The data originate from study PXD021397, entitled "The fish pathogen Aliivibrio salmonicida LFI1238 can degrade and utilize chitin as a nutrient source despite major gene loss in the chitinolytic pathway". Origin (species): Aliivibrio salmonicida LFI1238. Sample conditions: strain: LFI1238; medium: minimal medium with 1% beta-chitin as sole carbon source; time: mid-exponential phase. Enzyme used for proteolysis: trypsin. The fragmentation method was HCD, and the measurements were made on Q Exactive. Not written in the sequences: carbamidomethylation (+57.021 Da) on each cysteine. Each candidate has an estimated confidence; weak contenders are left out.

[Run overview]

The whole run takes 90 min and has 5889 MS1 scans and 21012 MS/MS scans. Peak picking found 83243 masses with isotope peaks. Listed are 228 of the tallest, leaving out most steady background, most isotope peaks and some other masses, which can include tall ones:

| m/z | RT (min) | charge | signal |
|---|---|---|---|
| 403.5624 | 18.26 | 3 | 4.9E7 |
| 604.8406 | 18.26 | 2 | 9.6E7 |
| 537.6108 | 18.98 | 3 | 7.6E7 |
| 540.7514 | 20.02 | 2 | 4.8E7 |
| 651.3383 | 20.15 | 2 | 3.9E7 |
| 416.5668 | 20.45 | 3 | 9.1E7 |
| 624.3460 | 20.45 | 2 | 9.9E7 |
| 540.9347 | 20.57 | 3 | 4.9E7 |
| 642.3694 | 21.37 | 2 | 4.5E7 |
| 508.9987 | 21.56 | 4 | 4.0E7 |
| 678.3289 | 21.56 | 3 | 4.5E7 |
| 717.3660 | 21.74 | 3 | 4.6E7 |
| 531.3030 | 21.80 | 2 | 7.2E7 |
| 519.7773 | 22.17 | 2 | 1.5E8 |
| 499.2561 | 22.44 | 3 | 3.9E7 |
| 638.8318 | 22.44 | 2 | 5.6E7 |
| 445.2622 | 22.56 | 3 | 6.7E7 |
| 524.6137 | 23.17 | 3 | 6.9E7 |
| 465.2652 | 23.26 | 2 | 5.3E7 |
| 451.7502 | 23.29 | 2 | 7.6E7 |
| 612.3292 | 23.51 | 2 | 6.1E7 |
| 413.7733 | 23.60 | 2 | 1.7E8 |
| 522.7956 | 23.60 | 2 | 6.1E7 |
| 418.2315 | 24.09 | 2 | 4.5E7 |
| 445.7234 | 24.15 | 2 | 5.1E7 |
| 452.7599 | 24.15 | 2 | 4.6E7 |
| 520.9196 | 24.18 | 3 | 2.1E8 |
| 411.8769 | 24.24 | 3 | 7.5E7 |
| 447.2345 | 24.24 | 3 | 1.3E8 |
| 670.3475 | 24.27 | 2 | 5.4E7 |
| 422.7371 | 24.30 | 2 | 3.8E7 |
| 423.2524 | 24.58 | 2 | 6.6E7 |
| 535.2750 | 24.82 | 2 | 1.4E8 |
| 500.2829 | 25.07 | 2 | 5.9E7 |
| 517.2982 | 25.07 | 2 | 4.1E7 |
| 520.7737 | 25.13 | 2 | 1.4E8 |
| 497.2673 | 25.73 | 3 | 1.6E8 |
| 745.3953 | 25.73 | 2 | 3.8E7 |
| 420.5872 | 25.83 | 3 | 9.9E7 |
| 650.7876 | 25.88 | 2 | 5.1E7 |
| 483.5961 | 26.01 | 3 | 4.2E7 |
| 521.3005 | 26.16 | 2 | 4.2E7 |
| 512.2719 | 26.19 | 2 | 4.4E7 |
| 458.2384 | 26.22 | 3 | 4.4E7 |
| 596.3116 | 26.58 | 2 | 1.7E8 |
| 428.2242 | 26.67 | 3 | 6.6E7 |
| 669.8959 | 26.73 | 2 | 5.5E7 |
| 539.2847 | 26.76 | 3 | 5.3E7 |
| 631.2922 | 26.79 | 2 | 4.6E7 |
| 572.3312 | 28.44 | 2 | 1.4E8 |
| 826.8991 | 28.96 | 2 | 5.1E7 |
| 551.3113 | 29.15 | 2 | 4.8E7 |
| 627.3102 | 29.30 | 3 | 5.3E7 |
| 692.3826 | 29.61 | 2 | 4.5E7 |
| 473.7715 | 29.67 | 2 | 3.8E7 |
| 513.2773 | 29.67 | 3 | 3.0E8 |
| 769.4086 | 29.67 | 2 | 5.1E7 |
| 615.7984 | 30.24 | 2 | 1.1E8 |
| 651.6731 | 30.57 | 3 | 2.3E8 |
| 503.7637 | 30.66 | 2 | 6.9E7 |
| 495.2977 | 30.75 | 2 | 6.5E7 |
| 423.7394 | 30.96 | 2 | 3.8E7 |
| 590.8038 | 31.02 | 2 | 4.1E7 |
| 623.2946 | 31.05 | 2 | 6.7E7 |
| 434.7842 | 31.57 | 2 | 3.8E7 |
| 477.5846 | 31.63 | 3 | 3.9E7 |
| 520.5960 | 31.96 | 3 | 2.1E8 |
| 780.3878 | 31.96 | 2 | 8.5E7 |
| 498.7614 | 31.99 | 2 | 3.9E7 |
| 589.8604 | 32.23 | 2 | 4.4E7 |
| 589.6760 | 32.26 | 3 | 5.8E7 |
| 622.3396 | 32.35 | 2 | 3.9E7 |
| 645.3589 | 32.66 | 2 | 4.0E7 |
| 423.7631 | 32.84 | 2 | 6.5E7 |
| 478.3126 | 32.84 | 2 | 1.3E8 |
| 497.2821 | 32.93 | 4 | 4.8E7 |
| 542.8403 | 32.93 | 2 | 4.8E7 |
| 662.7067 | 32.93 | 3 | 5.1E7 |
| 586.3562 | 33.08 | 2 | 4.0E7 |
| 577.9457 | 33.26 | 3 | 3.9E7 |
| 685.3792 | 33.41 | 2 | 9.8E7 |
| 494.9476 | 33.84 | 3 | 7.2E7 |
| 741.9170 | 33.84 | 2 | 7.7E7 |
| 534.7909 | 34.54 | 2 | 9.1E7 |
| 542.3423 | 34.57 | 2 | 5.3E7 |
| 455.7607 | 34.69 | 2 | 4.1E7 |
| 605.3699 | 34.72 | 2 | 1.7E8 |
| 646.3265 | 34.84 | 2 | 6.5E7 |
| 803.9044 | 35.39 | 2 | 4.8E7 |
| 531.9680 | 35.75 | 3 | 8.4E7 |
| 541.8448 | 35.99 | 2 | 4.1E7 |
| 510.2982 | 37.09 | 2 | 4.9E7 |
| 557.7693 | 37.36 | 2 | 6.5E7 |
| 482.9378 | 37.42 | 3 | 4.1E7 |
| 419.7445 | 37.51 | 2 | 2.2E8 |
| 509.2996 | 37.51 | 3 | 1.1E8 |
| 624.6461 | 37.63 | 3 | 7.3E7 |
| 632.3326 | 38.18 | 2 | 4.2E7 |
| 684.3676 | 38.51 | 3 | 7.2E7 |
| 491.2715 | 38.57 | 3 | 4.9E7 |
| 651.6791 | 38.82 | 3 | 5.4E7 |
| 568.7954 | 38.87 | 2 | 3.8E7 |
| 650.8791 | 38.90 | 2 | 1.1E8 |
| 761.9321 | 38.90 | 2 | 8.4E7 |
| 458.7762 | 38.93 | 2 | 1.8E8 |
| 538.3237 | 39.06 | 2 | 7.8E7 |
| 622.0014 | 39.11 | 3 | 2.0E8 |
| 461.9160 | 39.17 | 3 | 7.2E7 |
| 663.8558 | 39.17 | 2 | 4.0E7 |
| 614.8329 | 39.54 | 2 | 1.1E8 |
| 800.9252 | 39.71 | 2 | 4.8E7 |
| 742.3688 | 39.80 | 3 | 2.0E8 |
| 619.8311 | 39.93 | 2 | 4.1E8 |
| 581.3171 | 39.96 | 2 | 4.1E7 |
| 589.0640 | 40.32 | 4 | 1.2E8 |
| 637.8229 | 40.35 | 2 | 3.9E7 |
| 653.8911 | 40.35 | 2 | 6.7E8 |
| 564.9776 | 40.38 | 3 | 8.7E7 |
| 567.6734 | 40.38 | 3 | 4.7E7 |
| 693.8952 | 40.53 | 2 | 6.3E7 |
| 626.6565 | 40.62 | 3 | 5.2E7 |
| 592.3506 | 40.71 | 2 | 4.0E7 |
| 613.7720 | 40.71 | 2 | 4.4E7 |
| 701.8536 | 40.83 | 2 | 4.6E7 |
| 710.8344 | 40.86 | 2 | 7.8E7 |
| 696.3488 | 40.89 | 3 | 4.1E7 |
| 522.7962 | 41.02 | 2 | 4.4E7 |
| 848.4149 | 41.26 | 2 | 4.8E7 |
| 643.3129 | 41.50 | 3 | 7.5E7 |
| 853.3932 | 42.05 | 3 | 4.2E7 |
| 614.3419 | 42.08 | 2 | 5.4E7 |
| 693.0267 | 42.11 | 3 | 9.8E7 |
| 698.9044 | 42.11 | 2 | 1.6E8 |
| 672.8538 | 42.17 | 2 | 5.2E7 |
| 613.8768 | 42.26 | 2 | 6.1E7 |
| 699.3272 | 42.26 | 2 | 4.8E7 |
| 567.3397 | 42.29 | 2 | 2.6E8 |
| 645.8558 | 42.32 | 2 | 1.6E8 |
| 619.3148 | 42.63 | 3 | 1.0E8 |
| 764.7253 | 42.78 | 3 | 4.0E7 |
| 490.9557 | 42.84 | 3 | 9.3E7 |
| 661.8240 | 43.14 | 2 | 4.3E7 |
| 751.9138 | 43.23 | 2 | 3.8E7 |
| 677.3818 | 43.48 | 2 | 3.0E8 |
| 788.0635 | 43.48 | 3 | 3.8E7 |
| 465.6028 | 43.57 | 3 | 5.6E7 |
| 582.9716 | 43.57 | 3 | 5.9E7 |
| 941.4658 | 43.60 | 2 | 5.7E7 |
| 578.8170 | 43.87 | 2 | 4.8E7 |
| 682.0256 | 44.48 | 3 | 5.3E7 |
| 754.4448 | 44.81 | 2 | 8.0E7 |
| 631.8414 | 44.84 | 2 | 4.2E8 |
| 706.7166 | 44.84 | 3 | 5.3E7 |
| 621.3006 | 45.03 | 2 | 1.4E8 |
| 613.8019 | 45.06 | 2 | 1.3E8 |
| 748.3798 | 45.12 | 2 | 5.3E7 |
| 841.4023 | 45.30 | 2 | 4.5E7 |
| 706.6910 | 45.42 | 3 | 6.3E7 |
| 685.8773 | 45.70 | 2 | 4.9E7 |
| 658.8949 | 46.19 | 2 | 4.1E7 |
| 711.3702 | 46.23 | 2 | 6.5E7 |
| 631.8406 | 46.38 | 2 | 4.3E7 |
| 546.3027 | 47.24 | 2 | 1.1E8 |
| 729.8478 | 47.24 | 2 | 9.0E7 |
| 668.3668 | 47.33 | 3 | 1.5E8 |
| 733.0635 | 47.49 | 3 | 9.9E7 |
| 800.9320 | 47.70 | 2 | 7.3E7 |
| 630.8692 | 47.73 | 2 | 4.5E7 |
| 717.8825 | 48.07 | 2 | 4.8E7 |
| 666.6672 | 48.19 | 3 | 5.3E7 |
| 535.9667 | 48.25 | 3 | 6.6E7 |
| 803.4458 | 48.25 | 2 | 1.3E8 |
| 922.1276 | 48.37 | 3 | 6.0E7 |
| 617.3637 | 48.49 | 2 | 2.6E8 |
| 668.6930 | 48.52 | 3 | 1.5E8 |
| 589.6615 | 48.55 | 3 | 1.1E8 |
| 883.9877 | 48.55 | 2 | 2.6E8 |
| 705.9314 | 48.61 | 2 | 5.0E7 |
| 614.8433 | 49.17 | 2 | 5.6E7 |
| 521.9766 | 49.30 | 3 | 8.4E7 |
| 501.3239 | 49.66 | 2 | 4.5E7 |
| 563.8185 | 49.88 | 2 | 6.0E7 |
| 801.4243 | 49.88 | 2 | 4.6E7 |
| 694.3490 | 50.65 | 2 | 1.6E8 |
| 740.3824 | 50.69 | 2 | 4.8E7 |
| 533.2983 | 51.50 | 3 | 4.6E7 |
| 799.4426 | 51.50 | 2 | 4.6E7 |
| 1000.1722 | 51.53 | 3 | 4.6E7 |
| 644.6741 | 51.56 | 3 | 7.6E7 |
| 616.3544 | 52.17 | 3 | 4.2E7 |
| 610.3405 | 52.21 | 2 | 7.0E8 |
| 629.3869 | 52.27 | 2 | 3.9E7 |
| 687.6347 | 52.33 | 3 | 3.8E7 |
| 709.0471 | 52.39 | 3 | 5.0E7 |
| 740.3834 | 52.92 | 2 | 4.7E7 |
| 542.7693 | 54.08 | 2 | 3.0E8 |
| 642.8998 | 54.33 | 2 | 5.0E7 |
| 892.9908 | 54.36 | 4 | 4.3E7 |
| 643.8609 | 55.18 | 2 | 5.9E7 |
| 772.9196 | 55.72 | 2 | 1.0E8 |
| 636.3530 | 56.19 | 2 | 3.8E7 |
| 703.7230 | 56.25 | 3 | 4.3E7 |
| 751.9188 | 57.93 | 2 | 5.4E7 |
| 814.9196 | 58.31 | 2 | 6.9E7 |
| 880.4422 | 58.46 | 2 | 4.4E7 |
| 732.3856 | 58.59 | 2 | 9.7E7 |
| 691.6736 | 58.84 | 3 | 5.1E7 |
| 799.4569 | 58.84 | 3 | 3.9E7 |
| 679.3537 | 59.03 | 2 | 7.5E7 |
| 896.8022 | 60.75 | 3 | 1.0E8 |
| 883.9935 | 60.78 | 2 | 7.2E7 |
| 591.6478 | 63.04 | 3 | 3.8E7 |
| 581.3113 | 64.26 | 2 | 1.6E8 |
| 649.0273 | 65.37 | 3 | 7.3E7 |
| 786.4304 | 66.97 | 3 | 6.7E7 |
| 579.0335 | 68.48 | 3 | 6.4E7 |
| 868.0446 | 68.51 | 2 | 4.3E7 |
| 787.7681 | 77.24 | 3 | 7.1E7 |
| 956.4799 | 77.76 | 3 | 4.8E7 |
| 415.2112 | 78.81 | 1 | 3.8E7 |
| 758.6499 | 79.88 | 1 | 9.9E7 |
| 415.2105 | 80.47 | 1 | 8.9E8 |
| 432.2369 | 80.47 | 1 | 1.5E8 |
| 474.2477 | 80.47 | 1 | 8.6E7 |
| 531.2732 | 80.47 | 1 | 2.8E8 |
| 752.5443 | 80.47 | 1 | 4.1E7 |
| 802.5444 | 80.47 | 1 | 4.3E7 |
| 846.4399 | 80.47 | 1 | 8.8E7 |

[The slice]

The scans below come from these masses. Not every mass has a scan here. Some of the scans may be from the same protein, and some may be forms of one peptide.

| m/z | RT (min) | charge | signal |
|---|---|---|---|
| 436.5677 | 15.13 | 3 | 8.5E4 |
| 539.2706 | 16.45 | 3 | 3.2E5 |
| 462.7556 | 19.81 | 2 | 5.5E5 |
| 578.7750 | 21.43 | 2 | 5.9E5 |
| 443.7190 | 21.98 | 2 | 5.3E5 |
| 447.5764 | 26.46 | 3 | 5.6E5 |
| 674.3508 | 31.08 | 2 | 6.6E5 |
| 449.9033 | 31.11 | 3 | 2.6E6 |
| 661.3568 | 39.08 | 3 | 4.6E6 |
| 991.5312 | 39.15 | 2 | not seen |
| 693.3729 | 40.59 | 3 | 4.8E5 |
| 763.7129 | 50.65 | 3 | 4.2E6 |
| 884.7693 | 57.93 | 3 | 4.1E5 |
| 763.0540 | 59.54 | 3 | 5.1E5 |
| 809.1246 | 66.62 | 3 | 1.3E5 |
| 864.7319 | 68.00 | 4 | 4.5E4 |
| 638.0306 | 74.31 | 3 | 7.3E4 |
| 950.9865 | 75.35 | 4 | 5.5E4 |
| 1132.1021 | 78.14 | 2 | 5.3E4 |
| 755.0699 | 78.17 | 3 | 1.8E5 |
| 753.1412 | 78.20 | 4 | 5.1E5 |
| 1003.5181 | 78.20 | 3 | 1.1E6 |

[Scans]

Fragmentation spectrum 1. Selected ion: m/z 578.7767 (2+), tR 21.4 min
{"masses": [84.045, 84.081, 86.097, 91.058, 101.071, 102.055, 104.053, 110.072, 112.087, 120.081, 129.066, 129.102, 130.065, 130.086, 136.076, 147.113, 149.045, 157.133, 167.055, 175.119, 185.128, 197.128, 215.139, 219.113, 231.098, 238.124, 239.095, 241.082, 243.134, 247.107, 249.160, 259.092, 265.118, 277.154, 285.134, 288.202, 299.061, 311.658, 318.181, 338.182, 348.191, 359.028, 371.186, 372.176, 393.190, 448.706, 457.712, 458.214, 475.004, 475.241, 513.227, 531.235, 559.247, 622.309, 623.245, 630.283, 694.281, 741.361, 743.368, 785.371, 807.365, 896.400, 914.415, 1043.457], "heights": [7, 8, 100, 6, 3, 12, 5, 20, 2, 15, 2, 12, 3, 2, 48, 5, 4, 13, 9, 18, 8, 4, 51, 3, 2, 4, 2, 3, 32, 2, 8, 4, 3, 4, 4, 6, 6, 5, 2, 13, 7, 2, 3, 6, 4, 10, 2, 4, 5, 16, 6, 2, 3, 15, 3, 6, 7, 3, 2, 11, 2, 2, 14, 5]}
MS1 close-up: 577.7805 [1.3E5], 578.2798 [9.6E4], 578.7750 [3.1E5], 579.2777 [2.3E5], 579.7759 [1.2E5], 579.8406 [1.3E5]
Possible sequences:
1. LEEYFHYR | confident, 99%
From: Oligoribonuclease (orn, B6EMR3)
Peak identities:
* 175.119 = y(1)+
* 338.182 = y(2)+
* 475.241 = y(3)+
* 622.309 = y(4)+
* 311.658 = y(4)++
* 785.371 = y(5)+
* 393.190 = y(5)++
* 914.415 = y(6)+
* 457.712 = y(6)++
* 1043.457 = y(7)+
* 243.134 = b(2)+
* 372.176 = b(3)+
* 458.214 = y(3)-NH3+
* 896.400 = y(6)-H2O+
* 448.706 = y(6)-H2O++
* 513.227 = y(7)-H2O++
* 215.139 = a(2)+
* 231.098 = EE-CO internal
* 241.082 = EE-H2O internal
* 259.092 = EE internal
* 285.134 = FH internal
* 84.045 = Imm-E-H2O
* 86.097 = Imm-L/I
* 102.055 = Imm-E
* 110.072 = Imm-H
* 112.087 = Imm-R-NH3
* 120.081 = Imm-F
* 136.076 = Imm-Y

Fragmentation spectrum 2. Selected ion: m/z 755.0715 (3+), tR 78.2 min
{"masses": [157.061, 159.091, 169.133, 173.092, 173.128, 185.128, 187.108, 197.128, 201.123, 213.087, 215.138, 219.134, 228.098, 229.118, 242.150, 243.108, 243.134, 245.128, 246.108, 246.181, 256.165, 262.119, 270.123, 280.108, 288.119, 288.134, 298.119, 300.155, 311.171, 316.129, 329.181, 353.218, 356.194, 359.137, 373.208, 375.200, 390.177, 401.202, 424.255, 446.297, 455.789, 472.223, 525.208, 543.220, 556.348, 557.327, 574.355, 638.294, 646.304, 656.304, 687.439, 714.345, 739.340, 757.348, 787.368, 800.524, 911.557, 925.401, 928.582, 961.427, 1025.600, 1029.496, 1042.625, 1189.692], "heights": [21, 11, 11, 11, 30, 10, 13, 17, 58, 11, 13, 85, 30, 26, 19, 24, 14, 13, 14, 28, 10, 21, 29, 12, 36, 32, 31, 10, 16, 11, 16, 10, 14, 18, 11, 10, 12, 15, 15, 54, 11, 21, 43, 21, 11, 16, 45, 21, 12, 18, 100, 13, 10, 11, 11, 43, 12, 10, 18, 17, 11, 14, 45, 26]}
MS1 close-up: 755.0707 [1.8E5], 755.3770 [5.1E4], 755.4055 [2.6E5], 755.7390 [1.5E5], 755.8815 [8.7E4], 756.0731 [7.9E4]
Possible sequences:
1. EWSGTITADIFNQLIQSLVK | confident, 99%
From: Chaperone protein HscA homolog (hscA, B6EGX9)
Peak identities:
* 246.181 = y(2)+
* 446.297 = y(4)+
* 574.355 = y(5)+
* 687.439 = y(6)+
* 800.524 = y(7)+
* 928.582 = y(8)+
* 1042.625 = y(9)+
* 1189.692 = y(10)+
* 316.129 = b(2)+
* 961.427 = b(9)+
* 215.138 = y(4)-NH3++
* 556.348 = y(5)-H2O+
* 557.327 = y(5)-NH3+
* 911.557 = y(8)-NH3+
* 455.789 = y(8)-H2O++
* 1025.600 = y(9)-NH3+
* 298.119 = b(2)-H2O+
* 543.220 = b(5)-H2O+
* 656.304 = b(6)-H2O+
* 757.348 = b(7)-H2O+
* 288.134 = a(2)+
* 173.092 = TA internal
* 173.128 = SL-CO internal
* 201.123 = SL internal
* 228.098 = SGT-H2O internal
* 229.118 = DI internal
* 242.150 = QL internal
* 243.108 = NQ internal
* 246.108 = SGT internal
* 262.119 = FN internal
* 288.119 = TAD internal
* 300.155 = ADI internal
* 311.171 = IQS-H2O internal
* 329.181 = IQS internal
* 356.194 = NQL internal
* 373.208 = GTIT internal
* 375.200 = IFN internal
* 390.177 = FNQ internal
* 401.202 = ITAD internal
* 159.091 = Imm-W

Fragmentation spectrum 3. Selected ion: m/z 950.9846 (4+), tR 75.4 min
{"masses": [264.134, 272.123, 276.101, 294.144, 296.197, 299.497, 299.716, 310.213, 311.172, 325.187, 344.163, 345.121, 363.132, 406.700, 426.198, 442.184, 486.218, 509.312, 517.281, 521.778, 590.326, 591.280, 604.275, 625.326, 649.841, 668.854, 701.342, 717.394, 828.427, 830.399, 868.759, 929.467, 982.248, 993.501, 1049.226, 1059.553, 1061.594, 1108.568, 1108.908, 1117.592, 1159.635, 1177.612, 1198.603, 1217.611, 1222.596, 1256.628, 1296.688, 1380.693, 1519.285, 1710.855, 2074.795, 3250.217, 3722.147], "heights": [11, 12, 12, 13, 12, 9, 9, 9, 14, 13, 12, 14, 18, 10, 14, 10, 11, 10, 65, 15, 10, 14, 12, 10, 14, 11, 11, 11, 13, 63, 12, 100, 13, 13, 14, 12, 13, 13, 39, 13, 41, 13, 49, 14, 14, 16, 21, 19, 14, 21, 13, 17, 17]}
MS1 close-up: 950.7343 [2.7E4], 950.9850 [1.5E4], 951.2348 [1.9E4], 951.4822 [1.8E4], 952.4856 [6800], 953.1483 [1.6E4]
Possible sequences: unidentified

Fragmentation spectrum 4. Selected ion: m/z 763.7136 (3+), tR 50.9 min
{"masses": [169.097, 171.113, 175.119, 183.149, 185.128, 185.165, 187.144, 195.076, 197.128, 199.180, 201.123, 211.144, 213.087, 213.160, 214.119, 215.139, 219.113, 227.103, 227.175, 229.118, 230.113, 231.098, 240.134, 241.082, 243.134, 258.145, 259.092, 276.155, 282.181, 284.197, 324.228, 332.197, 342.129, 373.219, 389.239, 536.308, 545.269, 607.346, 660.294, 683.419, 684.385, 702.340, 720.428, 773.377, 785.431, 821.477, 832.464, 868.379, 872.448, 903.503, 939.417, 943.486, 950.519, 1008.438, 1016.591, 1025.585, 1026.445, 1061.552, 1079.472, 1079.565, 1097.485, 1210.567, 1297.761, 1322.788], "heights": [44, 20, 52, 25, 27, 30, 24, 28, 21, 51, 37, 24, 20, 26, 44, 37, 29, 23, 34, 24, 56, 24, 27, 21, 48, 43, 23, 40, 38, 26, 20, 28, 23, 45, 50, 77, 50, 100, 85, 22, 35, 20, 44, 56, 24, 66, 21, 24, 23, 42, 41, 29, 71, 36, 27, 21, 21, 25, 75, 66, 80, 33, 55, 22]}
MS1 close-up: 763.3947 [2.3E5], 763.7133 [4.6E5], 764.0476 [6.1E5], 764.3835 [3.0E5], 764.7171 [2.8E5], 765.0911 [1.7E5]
Possible sequences:
1. VNASEHTEASAIEETIAFLEK | confident, 99%
From: Oligoribonuclease (orn, B6EMR3)
Peak identities:
* 276.155 = y(2)+
* 389.239 = y(3)+
* 536.308 = y(4)+
* 607.346 = y(5)+
* 720.428 = y(6)+
* 821.477 = y(7)+
* 950.519 = y(8)+
* 1079.565 = y(9)+
* 214.119 = b(2)+
* 868.379 = b(8)+
* 939.417 = b(9)+
* 1026.445 = b(10)+
* 1097.485 = b(11)+
* 1210.567 = b(12)+
* 258.145 = y(2)-H2O+
* 1061.552 = y(9)-H2O+
* 1008.438 = b(10)-H2O+
* 1079.472 = b(11)-H2O+
* 230.113 = ASA internal
* 332.197 = IAF internal

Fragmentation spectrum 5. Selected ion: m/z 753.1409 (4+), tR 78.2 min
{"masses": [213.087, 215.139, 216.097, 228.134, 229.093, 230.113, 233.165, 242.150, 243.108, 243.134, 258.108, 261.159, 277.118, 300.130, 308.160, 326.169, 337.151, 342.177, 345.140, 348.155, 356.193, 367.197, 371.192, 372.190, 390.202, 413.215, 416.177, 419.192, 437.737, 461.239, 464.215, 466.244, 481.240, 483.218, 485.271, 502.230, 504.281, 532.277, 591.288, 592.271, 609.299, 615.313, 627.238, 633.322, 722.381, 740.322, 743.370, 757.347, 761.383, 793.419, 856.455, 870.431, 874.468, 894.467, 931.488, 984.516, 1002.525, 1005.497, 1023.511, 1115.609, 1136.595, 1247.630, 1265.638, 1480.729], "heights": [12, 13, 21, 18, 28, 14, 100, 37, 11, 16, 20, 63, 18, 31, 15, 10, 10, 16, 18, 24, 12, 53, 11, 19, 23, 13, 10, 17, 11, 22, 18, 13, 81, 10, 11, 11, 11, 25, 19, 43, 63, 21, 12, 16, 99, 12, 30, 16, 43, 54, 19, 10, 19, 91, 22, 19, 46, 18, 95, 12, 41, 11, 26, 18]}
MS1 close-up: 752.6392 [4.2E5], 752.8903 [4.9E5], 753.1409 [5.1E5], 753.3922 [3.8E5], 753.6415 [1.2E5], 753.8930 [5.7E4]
Possible sequences:
1. LFEAATQIGAILNNASQEIETALQNYGK via the M+2 peak | fairly confident, 95%
From: Octaprenyl diphosphate synthase (ispB, B6EL40)
Peak identities:
* 367.197 = y(3)+
* 481.240 = y(4)+
* 609.299 = y(5)+
* 722.381 = y(6)+
* 793.419 = y(7)+
* 894.467 = y(8)+
* 1023.511 = y(9)+
* 1136.595 = y(10)+
* 1265.638 = y(11)+
* 1480.729 = y(13)+
* 261.159 = b(2)+
* 390.202 = b(3)+
* 461.239 = b(4)+
* 532.277 = b(5)+
* 633.322 = b(6)+
* 761.383 = b(7)+
* 874.468 = b(8)+
* 931.488 = b(9)+
* 1002.525 = b(10)+
* 1115.609 = b(11)+
* 464.215 = y(4)-NH3+
* 592.271 = y(5)-NH3+
* 1005.497 = y(9)-H2O+
* 1247.630 = y(11)-H2O+
* 372.190 = b(3)-H2O+
* 615.313 = b(6)-H2O+
* 743.370 = b(7)-H2O+
* 856.455 = b(8)-H2O+
* 984.516 = b(10)-H2O+
* 233.165 = a(2)+
* 504.281 = a(5)+
* 215.139 = EI-CO internal
* 216.097 = SQ internal
* 228.134 = LN internal
* 229.093 = NN internal
* 230.113 = TQ internal
* 242.150 = QI internal
* 243.108 = QN internal
* 243.134 = EI internal
* 258.108 = QE internal
* 277.118 = FE internal
* 300.130 = NNA internal
* 342.177 = LNN internal
* 345.140 = SQE internal
* 348.155 = FEA internal
* 356.193 = LQN internal
* 371.192 = QEI internal
* 413.215 = LNNA internal
* 416.177 = ASQE internal
* 419.192 = FEAA internal

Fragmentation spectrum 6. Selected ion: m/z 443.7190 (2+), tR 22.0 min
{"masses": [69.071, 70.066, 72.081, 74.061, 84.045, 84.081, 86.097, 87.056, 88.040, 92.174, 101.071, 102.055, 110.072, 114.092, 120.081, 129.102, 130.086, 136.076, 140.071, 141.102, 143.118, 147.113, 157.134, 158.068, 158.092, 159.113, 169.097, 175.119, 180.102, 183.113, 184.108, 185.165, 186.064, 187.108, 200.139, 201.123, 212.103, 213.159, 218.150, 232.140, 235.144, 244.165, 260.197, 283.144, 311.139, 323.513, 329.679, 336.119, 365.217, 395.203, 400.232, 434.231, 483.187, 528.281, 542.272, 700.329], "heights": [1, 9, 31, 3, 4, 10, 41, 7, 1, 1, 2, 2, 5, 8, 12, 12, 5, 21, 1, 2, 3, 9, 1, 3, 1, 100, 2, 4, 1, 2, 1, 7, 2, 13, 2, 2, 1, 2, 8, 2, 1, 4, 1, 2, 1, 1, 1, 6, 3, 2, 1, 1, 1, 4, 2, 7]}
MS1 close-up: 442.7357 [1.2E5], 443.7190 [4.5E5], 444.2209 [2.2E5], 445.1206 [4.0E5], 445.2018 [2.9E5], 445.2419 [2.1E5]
Possible sequences:
1. SVGDYFAK | confident, 99%
From: Chaperone protein HscA homolog (hscA, B6EGX9)
Peak identities:
* 147.113 = y(1)+
* 218.150 = y(2)+
* 365.217 = y(3)+
* 528.281 = y(4)+
* 700.329 = y(6)+
* 187.108 = b(2)+
* 129.102 = y(1)-H2O+
* 130.086 = y(1)-NH3+
* 200.139 = y(2)-H2O+
* 201.123 = y(2)-NH3+
* 169.097 = b(2)-H2O+
* 159.113 = a(2)+
* 283.144 = YF-CO internal
* 311.139 = YF internal
* 336.119 = GDY internal
* 483.187 = GDYF internal
* 72.081 = Imm-V
* 84.081 = Imm-K-NH3
* 88.040 = Imm-D
* 120.081 = Imm-F
* 136.076 = Imm-Y

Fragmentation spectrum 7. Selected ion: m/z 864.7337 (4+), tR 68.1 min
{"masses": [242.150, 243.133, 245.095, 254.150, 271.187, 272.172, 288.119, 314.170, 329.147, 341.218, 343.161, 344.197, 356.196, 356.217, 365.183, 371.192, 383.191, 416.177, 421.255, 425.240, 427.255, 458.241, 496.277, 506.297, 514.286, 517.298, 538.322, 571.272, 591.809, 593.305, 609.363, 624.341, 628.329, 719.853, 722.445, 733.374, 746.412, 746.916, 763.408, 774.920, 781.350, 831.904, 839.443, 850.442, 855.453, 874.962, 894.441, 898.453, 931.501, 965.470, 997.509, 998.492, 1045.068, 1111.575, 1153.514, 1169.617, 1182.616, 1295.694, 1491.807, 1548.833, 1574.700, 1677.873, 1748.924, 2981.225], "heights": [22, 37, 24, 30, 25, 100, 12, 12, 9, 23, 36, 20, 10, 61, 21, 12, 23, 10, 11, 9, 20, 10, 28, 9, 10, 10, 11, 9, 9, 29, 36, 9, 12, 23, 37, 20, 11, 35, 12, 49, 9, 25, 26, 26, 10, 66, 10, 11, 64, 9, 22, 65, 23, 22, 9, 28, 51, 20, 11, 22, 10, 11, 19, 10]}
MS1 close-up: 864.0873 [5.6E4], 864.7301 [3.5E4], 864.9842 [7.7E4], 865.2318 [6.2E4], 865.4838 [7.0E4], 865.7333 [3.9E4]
Possible sequences:
1. IIEIASIVTDAQLNILAEGPVIAIHQSEGELAK | fairly confident, 90%
From: Oligoribonuclease (orn, B6EMR3)
Peak identities:
* 517.298 = y(5)+
* 733.374 = y(7)+
* 998.492 = y(9)+
* 1111.575 = y(10)+
* 371.192 = y(10)+++
* 1182.616 = y(11)+
* 591.809 = y(11)++
* 1295.694 = y(12)+
* 1491.807 = y(14)+
* 746.412 = y(14)++
* 1548.833 = y(15)+
* 774.920 = y(15)++
* 1677.873 = y(16)+
* 839.443 = y(16)++
* 1748.924 = y(17)+
* 874.962 = y(17)++
* 931.501 = y(18)++
* 1045.068 = y(20)++
* 356.217 = b(3)+
* 628.329 = y(6)-H2O+
* 609.363 = b(6)-H2O+
* 722.445 = b(7)-H2O+
* 242.150 = QL internal
* 243.133 = IE internal
* 254.150 = GPV internal
* 288.119 = TDA internal
* 314.170 = EIA internal
* 341.218 = LNI internal
* 383.191 = EGPV internal
* 416.177 = TDAQ internal
* 427.255 = IEIA internal

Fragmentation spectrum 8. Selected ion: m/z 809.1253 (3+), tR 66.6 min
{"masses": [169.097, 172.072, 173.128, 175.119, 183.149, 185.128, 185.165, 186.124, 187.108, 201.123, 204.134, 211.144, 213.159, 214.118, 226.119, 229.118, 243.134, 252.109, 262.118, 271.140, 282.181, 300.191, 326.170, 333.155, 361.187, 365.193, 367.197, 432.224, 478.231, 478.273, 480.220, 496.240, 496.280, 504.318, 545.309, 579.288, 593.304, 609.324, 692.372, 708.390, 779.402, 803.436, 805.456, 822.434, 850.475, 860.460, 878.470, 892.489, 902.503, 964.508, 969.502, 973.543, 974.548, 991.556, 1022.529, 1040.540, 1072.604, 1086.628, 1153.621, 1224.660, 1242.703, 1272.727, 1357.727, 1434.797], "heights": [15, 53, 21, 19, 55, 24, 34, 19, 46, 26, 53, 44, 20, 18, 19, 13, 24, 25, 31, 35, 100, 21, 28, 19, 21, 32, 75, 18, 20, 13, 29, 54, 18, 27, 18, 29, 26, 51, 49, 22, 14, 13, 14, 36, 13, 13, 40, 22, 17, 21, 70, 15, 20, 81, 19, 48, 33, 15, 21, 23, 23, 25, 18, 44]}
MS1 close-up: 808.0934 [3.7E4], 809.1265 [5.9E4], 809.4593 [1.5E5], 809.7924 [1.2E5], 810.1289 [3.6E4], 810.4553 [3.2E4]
Possible sequences:
1. VSIVDINHIPIALAFNVIEYGK | confident, 99%
From: Polymerase beta nucleotidyltransferase domain-containing protein (VSAL_I3044, B6EHE9)
Peak identities:
* 204.134 = y(2)+
* 367.197 = y(3)+
* 496.240 = y(4)+
* 609.324 = y(5)+
* 708.390 = y(6)+
* 822.434 = y(7)+
* 969.502 = y(8)+
* 1040.540 = y(9)+
* 1153.621 = y(10)+
* 1224.660 = y(11)+
* 1434.797 = y(13)+
* 187.108 = b(2)+
* 300.191 = b(3)+
* 878.470 = b(8)+
* 991.556 = b(9)+
* 496.280 = b(9)++
* 1272.727 = b(12)+
* 186.124 = y(2)-H2O+
* 478.231 = y(4)-H2O+
* 1022.529 = y(9)-H2O+
* 169.097 = b(2)-H2O+
* 282.181 = b(3)-H2O+
* 860.460 = b(8)-H2O+
* 973.543 = b(9)-H2O+
* 850.475 = b(16)-H2O++
* 803.436 = p-NH3+++
* 173.128 = SI-CO internal
* 183.149 = IP-CO internal
* 185.128 = IA internal
* 185.165 = IV-CO internal
* 201.123 = SI internal
* 211.144 = IP internal
* 213.159 = IV internal
* 214.118 = NV internal
* 229.118 = DI internal
* 243.134 = IE internal
* 252.109 = NH internal
* 262.118 = FN internal
* 333.155 = AFN internal
* 361.187 = FNV internal
* 365.193 = INH internal
* 432.224 = AFNV internal
* 478.273 = INHI internal
* 480.220 = DINH internal
Probably co-isolated: GNVLDPIDMIDGIGLEELVEKR/3 at m/z 809.10, with b(2)+ 172.072, y(1)+ 175.119, b(3)+ 271.140, y(9)+ 1072.604, y(11)+ 1242.703, y(12)+ 1357.727

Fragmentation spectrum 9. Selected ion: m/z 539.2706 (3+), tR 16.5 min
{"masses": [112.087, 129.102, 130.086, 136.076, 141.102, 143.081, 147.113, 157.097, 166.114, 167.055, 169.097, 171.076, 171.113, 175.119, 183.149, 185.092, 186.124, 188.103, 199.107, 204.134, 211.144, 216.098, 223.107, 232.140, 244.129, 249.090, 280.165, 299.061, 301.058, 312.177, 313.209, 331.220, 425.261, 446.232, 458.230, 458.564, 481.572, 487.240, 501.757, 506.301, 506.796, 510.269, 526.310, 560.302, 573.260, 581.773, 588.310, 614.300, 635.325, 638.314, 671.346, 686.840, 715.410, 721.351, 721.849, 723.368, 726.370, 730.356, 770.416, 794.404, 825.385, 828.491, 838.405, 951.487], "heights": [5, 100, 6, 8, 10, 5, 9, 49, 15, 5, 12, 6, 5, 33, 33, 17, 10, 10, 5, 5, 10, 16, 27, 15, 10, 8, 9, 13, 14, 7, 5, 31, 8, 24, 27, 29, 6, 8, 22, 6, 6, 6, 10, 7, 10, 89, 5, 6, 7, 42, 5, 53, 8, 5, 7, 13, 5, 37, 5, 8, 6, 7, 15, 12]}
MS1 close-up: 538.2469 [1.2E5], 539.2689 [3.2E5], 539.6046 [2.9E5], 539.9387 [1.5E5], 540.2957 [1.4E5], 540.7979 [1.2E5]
Possible sequences:
1. GVSPICGNSIGQDRR | confident, 99%
From: Oligoribonuclease (orn, B6EMR3)
Peak identities:
* 175.119 = y(1)+
* 331.220 = y(2)+
* 166.114 = y(2)++
* 501.757 = y(9)++
* 581.773 = y(10)++
* 638.314 = y(11)++
* 686.840 = y(12)++
* 458.230 = y(12)+++
* 730.356 = y(13)++
* 487.240 = y(13)+++
* 157.097 = b(2)+
* 244.129 = b(3)+
* 614.300 = b(6)+
* 721.351 = b(14)++
* 313.209 = y(2)-H2O+
* 573.260 = y(10)-NH3++
* 721.849 = y(13)-NH3++
* 129.102 = a(2)+
* 171.113 = IG internal
* 183.149 = PI-CO internal
* 185.092 = SP internal
* 211.144 = PI internal
* 112.087 = Imm-R-NH3
* 458.564 = y(12)+++ isotope

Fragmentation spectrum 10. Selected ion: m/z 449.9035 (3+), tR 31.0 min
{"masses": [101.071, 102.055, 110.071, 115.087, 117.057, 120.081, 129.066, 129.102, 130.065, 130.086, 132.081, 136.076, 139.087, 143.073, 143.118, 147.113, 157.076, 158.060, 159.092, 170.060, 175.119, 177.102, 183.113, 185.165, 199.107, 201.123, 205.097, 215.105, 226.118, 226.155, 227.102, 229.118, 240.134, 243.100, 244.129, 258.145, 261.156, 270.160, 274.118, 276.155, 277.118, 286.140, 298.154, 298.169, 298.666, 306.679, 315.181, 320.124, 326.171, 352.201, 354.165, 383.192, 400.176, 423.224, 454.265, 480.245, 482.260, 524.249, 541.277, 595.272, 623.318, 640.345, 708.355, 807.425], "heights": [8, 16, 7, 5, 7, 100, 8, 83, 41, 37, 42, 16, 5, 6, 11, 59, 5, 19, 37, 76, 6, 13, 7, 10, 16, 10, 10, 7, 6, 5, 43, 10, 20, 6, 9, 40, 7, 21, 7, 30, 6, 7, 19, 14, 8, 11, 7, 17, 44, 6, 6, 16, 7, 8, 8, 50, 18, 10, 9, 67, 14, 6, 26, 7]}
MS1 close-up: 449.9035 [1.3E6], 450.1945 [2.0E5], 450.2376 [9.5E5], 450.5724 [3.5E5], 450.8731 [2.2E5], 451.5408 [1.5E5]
Possible sequences:
1. WKPEVLDGFEK | confident, 99%
From: Oligoribonuclease (orn, B6EMR3)
Peak identities:
* 147.113 = y(1)+
* 276.155 = y(2)+
* 423.224 = y(3)+
* 480.245 = y(4)+
* 595.272 = y(5)+
* 708.355 = y(6)+
* 807.425 = y(7)+
* 315.181 = b(2)+
* 541.277 = b(4)+
* 640.345 = b(5)+
* 129.102 = y(1)-H2O+
* 130.086 = y(1)-NH3+
* 258.145 = y(2)-H2O+
* 298.154 = b(2)-NH3+
* 524.249 = b(4)-NH3+
* 623.318 = b(5)-NH3+
* 177.102 = GF-CO internal
* 199.107 = PE-CO internal
* 201.123 = EV-CO internal
* 205.097 = GF internal
* 226.155 = KP internal
* 227.102 = PE internal
* 229.118 = EV internal
* 277.118 = FE internal
* 286.140 = LDG internal
* 320.124 = DGF internal
* 326.171 = PEV internal
* 454.265 = KPEV internal
* 102.055 = Imm-E
* 120.081 = Imm-F
* 159.092 = Imm-W

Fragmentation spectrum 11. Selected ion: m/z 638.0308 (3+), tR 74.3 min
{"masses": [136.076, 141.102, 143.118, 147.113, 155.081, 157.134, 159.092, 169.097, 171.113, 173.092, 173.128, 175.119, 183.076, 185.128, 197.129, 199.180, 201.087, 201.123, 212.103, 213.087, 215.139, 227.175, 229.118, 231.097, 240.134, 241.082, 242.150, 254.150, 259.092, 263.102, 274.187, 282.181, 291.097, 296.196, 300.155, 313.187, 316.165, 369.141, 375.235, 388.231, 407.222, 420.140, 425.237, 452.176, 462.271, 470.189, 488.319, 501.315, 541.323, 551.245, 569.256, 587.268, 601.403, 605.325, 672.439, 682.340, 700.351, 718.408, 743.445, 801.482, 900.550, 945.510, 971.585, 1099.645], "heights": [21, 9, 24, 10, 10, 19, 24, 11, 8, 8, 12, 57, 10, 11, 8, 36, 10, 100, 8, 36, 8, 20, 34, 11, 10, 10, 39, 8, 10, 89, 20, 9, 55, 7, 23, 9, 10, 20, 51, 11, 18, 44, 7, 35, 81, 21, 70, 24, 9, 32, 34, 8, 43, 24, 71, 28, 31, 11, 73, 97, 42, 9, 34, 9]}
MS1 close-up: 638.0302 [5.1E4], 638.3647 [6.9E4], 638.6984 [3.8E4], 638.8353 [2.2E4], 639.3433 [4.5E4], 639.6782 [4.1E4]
Possible sequences:
1. EEQTVILQAVEALITVR | confident, 99%
From: Chaperone protein HscA homolog (hscA, B6EGX9)
Peak identities:
* 175.119 = y(1)+
* 274.187 = y(2)+
* 375.235 = y(3)+
* 488.319 = y(4)+
* 601.403 = y(5)+
* 672.439 = y(6)+
* 801.482 = y(7)+
* 900.550 = y(8)+
* 971.585 = y(9)+
* 1099.645 = y(10)+
* 259.092 = b(2)+
* 587.268 = b(5)+
* 700.351 = b(6)+
* 541.323 = y(10)-H2O++
* 241.082 = b(2)-H2O+
* 369.141 = b(3)-H2O+
* 470.189 = b(4)-H2O+
* 569.256 = b(5)-H2O+
* 682.340 = b(6)-H2O+
* 231.097 = a(2)+
* 300.155 = AVE internal
* 313.187 = LQA internal

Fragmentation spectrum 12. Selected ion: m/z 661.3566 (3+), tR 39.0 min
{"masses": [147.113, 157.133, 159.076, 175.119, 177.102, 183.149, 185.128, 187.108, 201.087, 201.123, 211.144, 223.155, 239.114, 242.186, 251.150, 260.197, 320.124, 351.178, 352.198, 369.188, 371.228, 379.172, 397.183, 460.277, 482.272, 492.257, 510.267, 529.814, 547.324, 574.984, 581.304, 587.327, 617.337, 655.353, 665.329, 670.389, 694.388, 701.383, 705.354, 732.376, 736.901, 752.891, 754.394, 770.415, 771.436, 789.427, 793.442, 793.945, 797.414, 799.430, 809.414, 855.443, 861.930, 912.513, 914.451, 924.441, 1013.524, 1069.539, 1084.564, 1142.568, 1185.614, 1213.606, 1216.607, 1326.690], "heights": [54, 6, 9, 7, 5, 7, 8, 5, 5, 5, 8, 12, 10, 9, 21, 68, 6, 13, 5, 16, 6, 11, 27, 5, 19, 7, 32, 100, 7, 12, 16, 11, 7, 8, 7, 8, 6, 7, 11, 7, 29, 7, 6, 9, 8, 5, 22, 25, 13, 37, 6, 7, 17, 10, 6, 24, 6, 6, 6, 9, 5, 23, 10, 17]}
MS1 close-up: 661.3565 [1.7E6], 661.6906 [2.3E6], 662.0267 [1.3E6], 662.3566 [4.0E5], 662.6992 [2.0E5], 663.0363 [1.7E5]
Possible sequences:
1. TGTHLALDDIRESIAELK | confident, 99%
From: Oligoribonuclease (orn, B6EMR3)
Peak identities:
* 147.113 = y(1)+
* 260.197 = y(2)+
* 460.277 = y(4)+
* 789.427 = y(7)+
* 529.814 = y(9)++
* 587.327 = y(10)++
* 701.383 = y(12)++
* 736.901 = y(13)++
* 793.442 = y(14)++
* 574.984 = y(15)+++
* 159.076 = b(2)+
* 397.183 = b(4)+
* 510.267 = b(5)+
* 581.304 = b(6)+
* 694.388 = b(7)+
* 809.414 = b(8)+
* 924.441 = b(9)+
* 705.354 = b(13)++
* 797.414 = b(15)++
* 861.930 = b(16)++
* 242.186 = y(2)-H2O+
* 371.228 = y(3)-H2O+
* 379.172 = b(4)-H2O+
* 492.257 = b(5)-H2O+
* 752.891 = b(14)-H2O++
* 369.188 = a(4)+
* 482.272 = a(5)+
* 655.353 = p-H2O+++
* 157.133 = LA-CO internal
* 185.128 = LA internal
* 201.087 = AE internal
* 201.123 = SI internal
* 223.155 = HL-CO internal
* 239.114 = TH internal
* 251.150 = HL internal
* 352.198 = THL internal
* 793.945 = y(14)++ isotope

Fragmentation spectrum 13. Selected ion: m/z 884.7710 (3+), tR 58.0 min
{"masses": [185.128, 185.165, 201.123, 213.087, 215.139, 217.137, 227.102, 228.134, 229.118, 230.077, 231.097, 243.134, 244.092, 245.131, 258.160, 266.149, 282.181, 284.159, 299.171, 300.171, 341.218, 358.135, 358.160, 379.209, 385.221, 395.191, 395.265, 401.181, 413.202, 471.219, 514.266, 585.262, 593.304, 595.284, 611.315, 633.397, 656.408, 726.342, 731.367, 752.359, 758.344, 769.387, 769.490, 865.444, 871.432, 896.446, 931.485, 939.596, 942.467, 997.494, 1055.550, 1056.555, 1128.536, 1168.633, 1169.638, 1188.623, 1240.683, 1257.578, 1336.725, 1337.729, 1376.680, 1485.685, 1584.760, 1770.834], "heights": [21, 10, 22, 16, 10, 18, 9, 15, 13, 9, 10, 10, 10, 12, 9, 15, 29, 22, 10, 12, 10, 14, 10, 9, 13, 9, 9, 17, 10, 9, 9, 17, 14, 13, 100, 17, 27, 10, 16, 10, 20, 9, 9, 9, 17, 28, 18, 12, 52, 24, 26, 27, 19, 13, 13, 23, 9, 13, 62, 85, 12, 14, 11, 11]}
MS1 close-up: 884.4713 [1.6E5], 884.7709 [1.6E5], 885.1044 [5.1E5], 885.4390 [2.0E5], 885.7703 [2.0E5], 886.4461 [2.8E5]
Possible sequences:
1. AINDQNLIWVDLEMTGLDPETHK | confident, 99%
From: Oligoribonuclease (orn, B6EMR3)
Peak identities:
* 385.221 = y(3)+
* 514.266 = y(4)+
* 611.315 = y(5)+
* 726.342 = y(6)+
* 896.446 = y(8)+
* 997.494 = y(9)+
* 1128.536 = y(10)+
* 1257.578 = y(11)+
* 1485.685 = y(13)+
* 1584.760 = y(14)+
* 1770.834 = y(15)+
* 942.467 = y(16)++
* 185.128 = b(2)+
* 299.171 = b(3)+
* 769.387 = b(7)+
* 593.304 = y(5)-H2O+
* 752.359 = b(7)-NH3+
* 865.444 = b(8)-NH3+
* 341.218 = NLI internal
* 358.135 = NDQ internal
* 358.160 = DLE internal
* 401.181 = WVD internal
* 471.219 = INDQ internal

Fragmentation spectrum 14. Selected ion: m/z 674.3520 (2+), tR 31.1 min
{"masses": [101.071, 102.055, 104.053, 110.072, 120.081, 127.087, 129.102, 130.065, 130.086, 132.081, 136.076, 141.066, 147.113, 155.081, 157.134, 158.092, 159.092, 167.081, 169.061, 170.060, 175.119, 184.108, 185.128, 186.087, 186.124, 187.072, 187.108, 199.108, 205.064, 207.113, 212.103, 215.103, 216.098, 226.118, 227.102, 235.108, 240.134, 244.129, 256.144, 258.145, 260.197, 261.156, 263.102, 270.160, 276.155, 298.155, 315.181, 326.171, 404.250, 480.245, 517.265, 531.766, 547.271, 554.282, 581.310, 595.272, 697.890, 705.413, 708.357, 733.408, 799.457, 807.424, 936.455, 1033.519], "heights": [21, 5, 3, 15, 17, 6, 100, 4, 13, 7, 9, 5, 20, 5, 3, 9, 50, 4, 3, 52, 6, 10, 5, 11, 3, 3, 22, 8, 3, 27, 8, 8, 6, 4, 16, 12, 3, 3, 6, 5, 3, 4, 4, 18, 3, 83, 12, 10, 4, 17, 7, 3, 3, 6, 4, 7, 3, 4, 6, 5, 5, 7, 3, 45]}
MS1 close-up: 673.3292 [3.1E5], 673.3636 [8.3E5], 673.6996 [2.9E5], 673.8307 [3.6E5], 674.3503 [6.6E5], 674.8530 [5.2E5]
Same neutral mass as scan 10, in a different charge state and at about the same time. Shared peaks include scan 10's b(2)+, y(1)+, y(2)+, y(4)+, y(5)+, y(6)+ and y(7)+.
Possible sequences:
1. WKPEVLDGFEK | confident, 99%
From: Oligoribonuclease (orn, B6EMR3)
Peak identities:
* 147.113 = y(1)+
* 276.155 = y(2)+
* 480.245 = y(4)+
* 595.272 = y(5)+
* 708.357 = y(6)+
* 807.424 = y(7)+
* 1033.519 = y(9)+
* 517.265 = y(9)++
* 581.310 = y(10)++
* 315.181 = b(2)+
* 129.102 = y(1)-H2O+
* 130.086 = y(1)-NH3+
* 258.145 = y(2)-H2O+
* 298.155 = b(2)-NH3+
* 326.171 = PEV internal
* 554.282 = PEVLD internal
* 102.055 = Imm-E
* 120.081 = Imm-F
* 159.092 = Imm-W

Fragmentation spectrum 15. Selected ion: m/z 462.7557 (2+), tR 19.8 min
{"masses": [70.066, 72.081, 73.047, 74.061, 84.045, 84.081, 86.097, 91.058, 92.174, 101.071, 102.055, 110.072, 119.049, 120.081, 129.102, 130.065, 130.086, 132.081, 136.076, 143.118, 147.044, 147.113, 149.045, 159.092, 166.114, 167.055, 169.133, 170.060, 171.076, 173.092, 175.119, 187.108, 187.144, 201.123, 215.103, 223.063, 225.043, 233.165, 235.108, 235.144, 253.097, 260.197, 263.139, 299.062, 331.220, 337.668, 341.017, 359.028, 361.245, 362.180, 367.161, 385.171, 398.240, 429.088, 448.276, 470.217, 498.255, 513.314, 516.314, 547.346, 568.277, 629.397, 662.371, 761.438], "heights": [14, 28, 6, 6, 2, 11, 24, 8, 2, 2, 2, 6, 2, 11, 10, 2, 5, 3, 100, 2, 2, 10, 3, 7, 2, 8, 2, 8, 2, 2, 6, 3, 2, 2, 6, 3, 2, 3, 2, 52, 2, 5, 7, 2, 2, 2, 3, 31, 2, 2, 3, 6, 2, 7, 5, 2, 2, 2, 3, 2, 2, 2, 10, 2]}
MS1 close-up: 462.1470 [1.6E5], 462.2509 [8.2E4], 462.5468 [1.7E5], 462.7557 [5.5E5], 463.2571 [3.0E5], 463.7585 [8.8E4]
Possible sequences:
1. YVDVSTIK | confident, 99%
From: Oligoribonuclease (orn, B6EMR3)
Peak identities:
* 147.113 = y(1)+
* 260.197 = y(2)+
* 361.245 = y(3)+
* 448.276 = y(4)+
* 547.346 = y(5)+
* 662.371 = y(6)+
* 761.438 = y(7)+
* 263.139 = b(2)+
* 129.102 = y(1)-H2O+
* 130.086 = y(1)-NH3+
* 235.144 = a(2)+
* 187.108 = VS internal
* 215.103 = VD internal
* 72.081 = Imm-V
* 74.061 = Imm-T
* 84.081 = Imm-K-NH3
* 86.097 = Imm-L/I
* 136.076 = Imm-Y

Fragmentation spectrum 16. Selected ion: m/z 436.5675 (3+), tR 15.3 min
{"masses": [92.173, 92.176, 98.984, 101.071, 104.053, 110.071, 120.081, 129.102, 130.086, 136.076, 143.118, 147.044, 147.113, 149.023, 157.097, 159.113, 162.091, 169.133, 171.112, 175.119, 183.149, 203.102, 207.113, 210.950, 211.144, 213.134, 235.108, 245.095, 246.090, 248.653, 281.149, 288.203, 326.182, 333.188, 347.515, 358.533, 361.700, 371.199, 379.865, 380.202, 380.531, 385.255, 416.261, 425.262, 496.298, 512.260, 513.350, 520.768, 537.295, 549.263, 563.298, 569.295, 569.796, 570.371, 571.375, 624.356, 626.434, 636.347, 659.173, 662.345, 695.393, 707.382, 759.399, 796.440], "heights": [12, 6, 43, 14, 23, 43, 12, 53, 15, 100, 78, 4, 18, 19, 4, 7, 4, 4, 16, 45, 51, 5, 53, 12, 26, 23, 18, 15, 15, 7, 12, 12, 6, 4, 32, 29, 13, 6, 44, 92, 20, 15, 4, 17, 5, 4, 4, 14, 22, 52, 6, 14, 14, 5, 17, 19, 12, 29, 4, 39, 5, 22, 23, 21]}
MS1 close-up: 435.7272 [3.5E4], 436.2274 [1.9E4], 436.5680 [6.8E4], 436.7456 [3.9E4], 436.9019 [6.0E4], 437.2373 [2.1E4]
Possible sequences:
1. GIPPM(ox)TAGAAHIR | confident, 99%
From: Chaperone protein HscA homolog (hscA, B6EGX9)
Peak identities:
* 175.119 = y(1)+
* 288.203 = y(2)+
* 425.262 = y(3)+
* 213.134 = y(3)++
* 496.298 = y(4)+
* 248.653 = y(4)++
* 624.356 = y(6)+
* 695.393 = y(7)+
* 796.440 = y(8)+
* 520.768 = y(10)++
* 347.515 = y(10)+++
* 569.295 = y(11)++
* 379.865 = y(11)+++
* 171.112 = b(2)+
* 537.295 = y(11)-CH4SO++
* 143.118 = a(2)+
* 104.053 = Imm-M
* 110.071 = Imm-H
* 569.796 = y(11)++ isotope

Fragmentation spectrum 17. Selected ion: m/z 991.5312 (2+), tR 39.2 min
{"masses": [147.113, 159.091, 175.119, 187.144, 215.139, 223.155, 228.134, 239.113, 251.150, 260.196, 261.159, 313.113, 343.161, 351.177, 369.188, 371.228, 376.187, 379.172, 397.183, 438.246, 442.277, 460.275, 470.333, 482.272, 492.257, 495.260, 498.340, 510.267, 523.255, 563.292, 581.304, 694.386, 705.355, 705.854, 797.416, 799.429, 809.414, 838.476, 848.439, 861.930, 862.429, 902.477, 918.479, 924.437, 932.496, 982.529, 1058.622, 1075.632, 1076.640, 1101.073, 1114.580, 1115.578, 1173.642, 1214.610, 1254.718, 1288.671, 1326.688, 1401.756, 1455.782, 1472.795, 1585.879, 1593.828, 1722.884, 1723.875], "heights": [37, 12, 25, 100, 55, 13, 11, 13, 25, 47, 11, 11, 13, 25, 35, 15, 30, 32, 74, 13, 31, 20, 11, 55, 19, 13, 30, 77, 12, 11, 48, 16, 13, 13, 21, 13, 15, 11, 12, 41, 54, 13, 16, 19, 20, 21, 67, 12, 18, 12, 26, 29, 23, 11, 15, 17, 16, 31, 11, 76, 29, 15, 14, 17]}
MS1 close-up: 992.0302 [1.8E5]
Same neutral mass as scan 12, in a different charge state and at about the same time. Shared peaks include that scan's b(8)+, b(9)+, b(13)++, b(15)++, b(16)++, y(1)+, y(2)+ and y(4)+.
Possible sequences:
1. TGTHLALDDIRESIAELK | confident, 99%
From: Oligoribonuclease (orn, B6EMR3)
Peak identities:
* 147.113 = y(1)+
* 260.196 = y(2)+
* 460.275 = y(4)+
* 1058.622 = y(9)+
* 1173.642 = y(10)+
* 1288.671 = y(11)+
* 1401.756 = y(12)+
* 1472.795 = y(13)+
* 1585.879 = y(14)+
* 397.183 = b(4)+
* 510.267 = b(5)+
* 581.304 = b(6)+
* 694.386 = b(7)+
* 809.414 = b(8)+
* 924.437 = b(9)+
* 705.355 = b(13)++
* 1593.828 = b(15)+
* 797.416 = b(15)++
* 861.930 = b(16)++
* 918.479 = b(17)++
* 371.228 = y(3)-H2O+
* 1455.782 = y(13)-NH3+
* 932.496 = y(17)-NH3++
* 379.172 = b(4)-H2O+
* 492.257 = b(5)-H2O+
* 563.292 = b(6)-H2O+
* 369.188 = a(4)+
* 482.272 = a(5)+
* 982.529 = p-H2O++
* 223.155 = HL-CO internal
* 239.113 = TH internal
* 251.150 = HL internal
* 705.854 = b(13)++ isotope
* 862.429 = b(16)++ isotope

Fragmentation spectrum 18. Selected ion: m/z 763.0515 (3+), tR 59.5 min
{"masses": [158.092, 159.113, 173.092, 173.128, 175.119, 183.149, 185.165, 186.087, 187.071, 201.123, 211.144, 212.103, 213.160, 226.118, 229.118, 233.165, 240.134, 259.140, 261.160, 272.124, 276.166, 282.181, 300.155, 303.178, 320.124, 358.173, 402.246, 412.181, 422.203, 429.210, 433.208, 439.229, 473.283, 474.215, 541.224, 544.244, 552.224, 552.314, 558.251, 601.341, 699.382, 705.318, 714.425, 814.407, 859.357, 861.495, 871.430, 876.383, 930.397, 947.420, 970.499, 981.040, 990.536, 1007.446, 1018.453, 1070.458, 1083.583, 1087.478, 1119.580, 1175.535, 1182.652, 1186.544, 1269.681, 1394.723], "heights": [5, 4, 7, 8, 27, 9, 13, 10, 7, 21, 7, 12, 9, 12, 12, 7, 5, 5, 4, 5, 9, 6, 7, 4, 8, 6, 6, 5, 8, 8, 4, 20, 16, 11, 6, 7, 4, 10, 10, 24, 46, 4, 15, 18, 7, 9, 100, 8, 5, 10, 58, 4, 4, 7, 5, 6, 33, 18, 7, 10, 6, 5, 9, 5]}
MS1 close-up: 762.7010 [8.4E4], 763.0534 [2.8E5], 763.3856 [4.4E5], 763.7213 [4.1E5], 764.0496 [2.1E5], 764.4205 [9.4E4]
Possible sequences:
1. ATANAEFGNAASVLVGDFIYTR | confident, 99%
From: Octaprenyl diphosphate synthase (ispB, B6EL40)
Peak identities:
* 175.119 = y(1)+
* 276.166 = y(2)+
* 439.229 = y(3)+
* 552.314 = y(4)+
* 699.382 = y(5)+
* 814.407 = y(6)+
* 871.430 = y(7)+
* 970.499 = y(8)+
* 1083.583 = y(9)+
* 1182.652 = y(10)+
* 1269.681 = y(11)+
* 173.092 = b(2)+
* 358.173 = b(4)+
* 429.210 = b(5)+
* 558.251 = b(6)+
* 705.318 = b(7)+
* 876.383 = b(9)+
* 947.420 = b(10)+
* 1018.453 = b(11)+
* 158.092 = y(1)-NH3+
* 259.140 = y(2)-NH3+
* 422.203 = y(3)-NH3+
* 1394.723 = y(13)-NH3+
* 226.118 = b(3)-H2O+
* 412.181 = b(5)-NH3+
* 541.224 = b(6)-NH3+
* 859.357 = b(9)-NH3+
* 930.397 = b(10)-NH3+
* 1087.478 = b(12)-H2O+
* 1186.544 = b(13)-H2O+
* 185.165 = VL-CO internal
* 186.087 = AN internal
* 213.160 = VL internal
* 233.165 = FI-CO internal
* 261.160 = FI internal
* 272.124 = VGD internal
* 320.124 = GDF internal
* 433.208 = GDFI internal

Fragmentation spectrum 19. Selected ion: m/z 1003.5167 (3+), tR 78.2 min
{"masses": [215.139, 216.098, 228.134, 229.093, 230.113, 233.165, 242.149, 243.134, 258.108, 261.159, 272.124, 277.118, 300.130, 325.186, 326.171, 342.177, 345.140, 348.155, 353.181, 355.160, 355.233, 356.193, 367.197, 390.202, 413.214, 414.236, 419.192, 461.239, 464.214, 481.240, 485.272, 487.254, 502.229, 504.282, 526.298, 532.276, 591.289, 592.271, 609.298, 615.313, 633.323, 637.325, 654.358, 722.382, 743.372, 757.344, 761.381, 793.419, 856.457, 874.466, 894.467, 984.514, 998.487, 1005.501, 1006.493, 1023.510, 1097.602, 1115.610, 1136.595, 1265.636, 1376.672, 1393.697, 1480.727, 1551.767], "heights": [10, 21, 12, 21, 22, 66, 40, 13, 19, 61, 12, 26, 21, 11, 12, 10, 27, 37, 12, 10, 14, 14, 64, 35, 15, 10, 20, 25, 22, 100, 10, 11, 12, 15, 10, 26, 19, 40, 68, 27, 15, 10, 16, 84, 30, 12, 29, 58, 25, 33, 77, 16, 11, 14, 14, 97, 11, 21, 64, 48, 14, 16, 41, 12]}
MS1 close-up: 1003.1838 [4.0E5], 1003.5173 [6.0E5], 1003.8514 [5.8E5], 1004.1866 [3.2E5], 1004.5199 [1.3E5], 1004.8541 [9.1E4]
Possible sequences:
1. LFEAATQIGAILNNASQEIETALQNYGK via the M+1 peak | fairly confident, 90%
From: Octaprenyl diphosphate synthase (ispB, B6EL40)
Peak identities:
* 367.197 = y(3)+
* 481.240 = y(4)+
* 609.298 = y(5)+
* 722.382 = y(6)+
* 793.419 = y(7)+
* 894.467 = y(8)+
* 1023.510 = y(9)+
* 1136.595 = y(10)+
* 1265.636 = y(11)+
* 1393.697 = y(12)+
* 1480.727 = y(13)+
* 1551.767 = y(14)+
* 261.159 = b(2)+
* 390.202 = b(3)+
* 461.239 = b(4)+
* 532.276 = b(5)+
* 633.323 = b(6)+
* 761.381 = b(7)+
* 874.466 = b(8)+
* 1115.610 = b(11)+
* 464.214 = y(4)-NH3+
* 592.271 = y(5)-NH3+
* 353.181 = y(6)-NH3++
* 1005.501 = y(9)-H2O+
* 1376.672 = y(12)-NH3+
* 615.313 = b(6)-H2O+
* 743.372 = b(7)-H2O+
* 856.457 = b(8)-H2O+
* 984.514 = b(10)-H2O+
* 1097.602 = b(11)-H2O+
* 233.165 = a(2)+
* 504.282 = a(5)+
* 215.139 = EI-CO internal
* 216.098 = SQ internal
* 228.134 = LN internal
* 229.093 = NN internal
* 230.113 = TQ internal
* 242.149 = QI internal
* 243.134 = EI internal
* 258.108 = QE internal
* 272.124 = EAA internal
* 277.118 = FE internal
* 300.130 = NNA internal
* 342.177 = LNN internal
* 345.140 = SQE internal
* 348.155 = FEA internal
* 355.233 = IGAI internal
* 356.193 = LQN internal
* 413.214 = LNNA internal
* 414.236 = ATQI internal
* 419.192 = FEAA internal

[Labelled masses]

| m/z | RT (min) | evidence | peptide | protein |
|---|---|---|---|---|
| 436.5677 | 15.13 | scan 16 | GIPPM(ox)TAGAAHIR | hscA |
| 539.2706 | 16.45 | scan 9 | GVSPICGNSIGQDRR | orn |
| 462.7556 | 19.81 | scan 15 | YVDVSTIK | orn |
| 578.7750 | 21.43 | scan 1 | LEEYFHYR | orn |
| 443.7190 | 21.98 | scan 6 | SVGDYFAK | hscA |
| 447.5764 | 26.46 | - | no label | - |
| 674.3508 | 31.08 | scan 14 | WKPEVLDGFEK | orn |
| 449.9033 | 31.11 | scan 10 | WKPEVLDGFEK | orn |
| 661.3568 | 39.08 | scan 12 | TGTHLALDDIRESIAELK | orn |
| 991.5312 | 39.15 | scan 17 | TGTHLALDDIRESIAELK | orn |
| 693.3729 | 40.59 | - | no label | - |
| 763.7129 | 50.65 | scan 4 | VNASEHTEASAIEETIAFLEK | orn |
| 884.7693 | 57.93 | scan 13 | AINDQNLIWVDLEMTGLDPETHK | orn |
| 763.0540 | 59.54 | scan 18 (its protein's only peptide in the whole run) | ATANAEFGNAASVLVGDFIYTR | ispB (rests on one peptide) |
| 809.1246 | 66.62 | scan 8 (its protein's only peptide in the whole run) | VSIVDINHIPIALAFNVIEYGK | Polymerase beta nucleotidyltransferase domain-containing protein (B6EHE9) (rests on one peptide) |
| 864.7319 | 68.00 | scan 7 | IIEIASIVTDAQLNILAEGPVIAIHQSEGELAK | orn |
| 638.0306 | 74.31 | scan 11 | EEQTVILQAVEALITVR | hscA |
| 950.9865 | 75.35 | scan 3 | no label | - |
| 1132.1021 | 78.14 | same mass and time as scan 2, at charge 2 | EWSGTITADIFNQLIQSLVK | hscA |
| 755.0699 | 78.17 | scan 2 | EWSGTITADIFNQLIQSLVK | hscA |
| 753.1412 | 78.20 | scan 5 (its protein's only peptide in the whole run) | LFEAATQIGAILNNASQEIETALQNYGK via the M+2 peak | ispB (rests on one peptide) |
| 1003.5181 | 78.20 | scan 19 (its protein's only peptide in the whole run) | LFEAATQIGAILNNASQEIETALQNYGK via the M+1 peak | ispB (rests on one peptide) |

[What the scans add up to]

- Scans 1, 4, 7, 9, 10, 12, 13, 14, 15 and 17: 8 peptides of Oligoribonuclease (orn, B6EMR3). These scans cover residues 2-57, 75-95, 100-114, 123-138 and 144-172 of its 181 residues.
- Scans 2, 6, 11 and 16: 4 peptides of Chaperone protein HscA homolog (hscA, B6EGX9). These scans cover residues 290-309, 347-354, 458-470 and 558-574 of its 617 residues.
- Scans 5, 18 and 19: 2 peptides of Octaprenyl diphosphate synthase (ispB, B6EL40). These scans cover residues 97-118 and 174-201 of its 323 residues.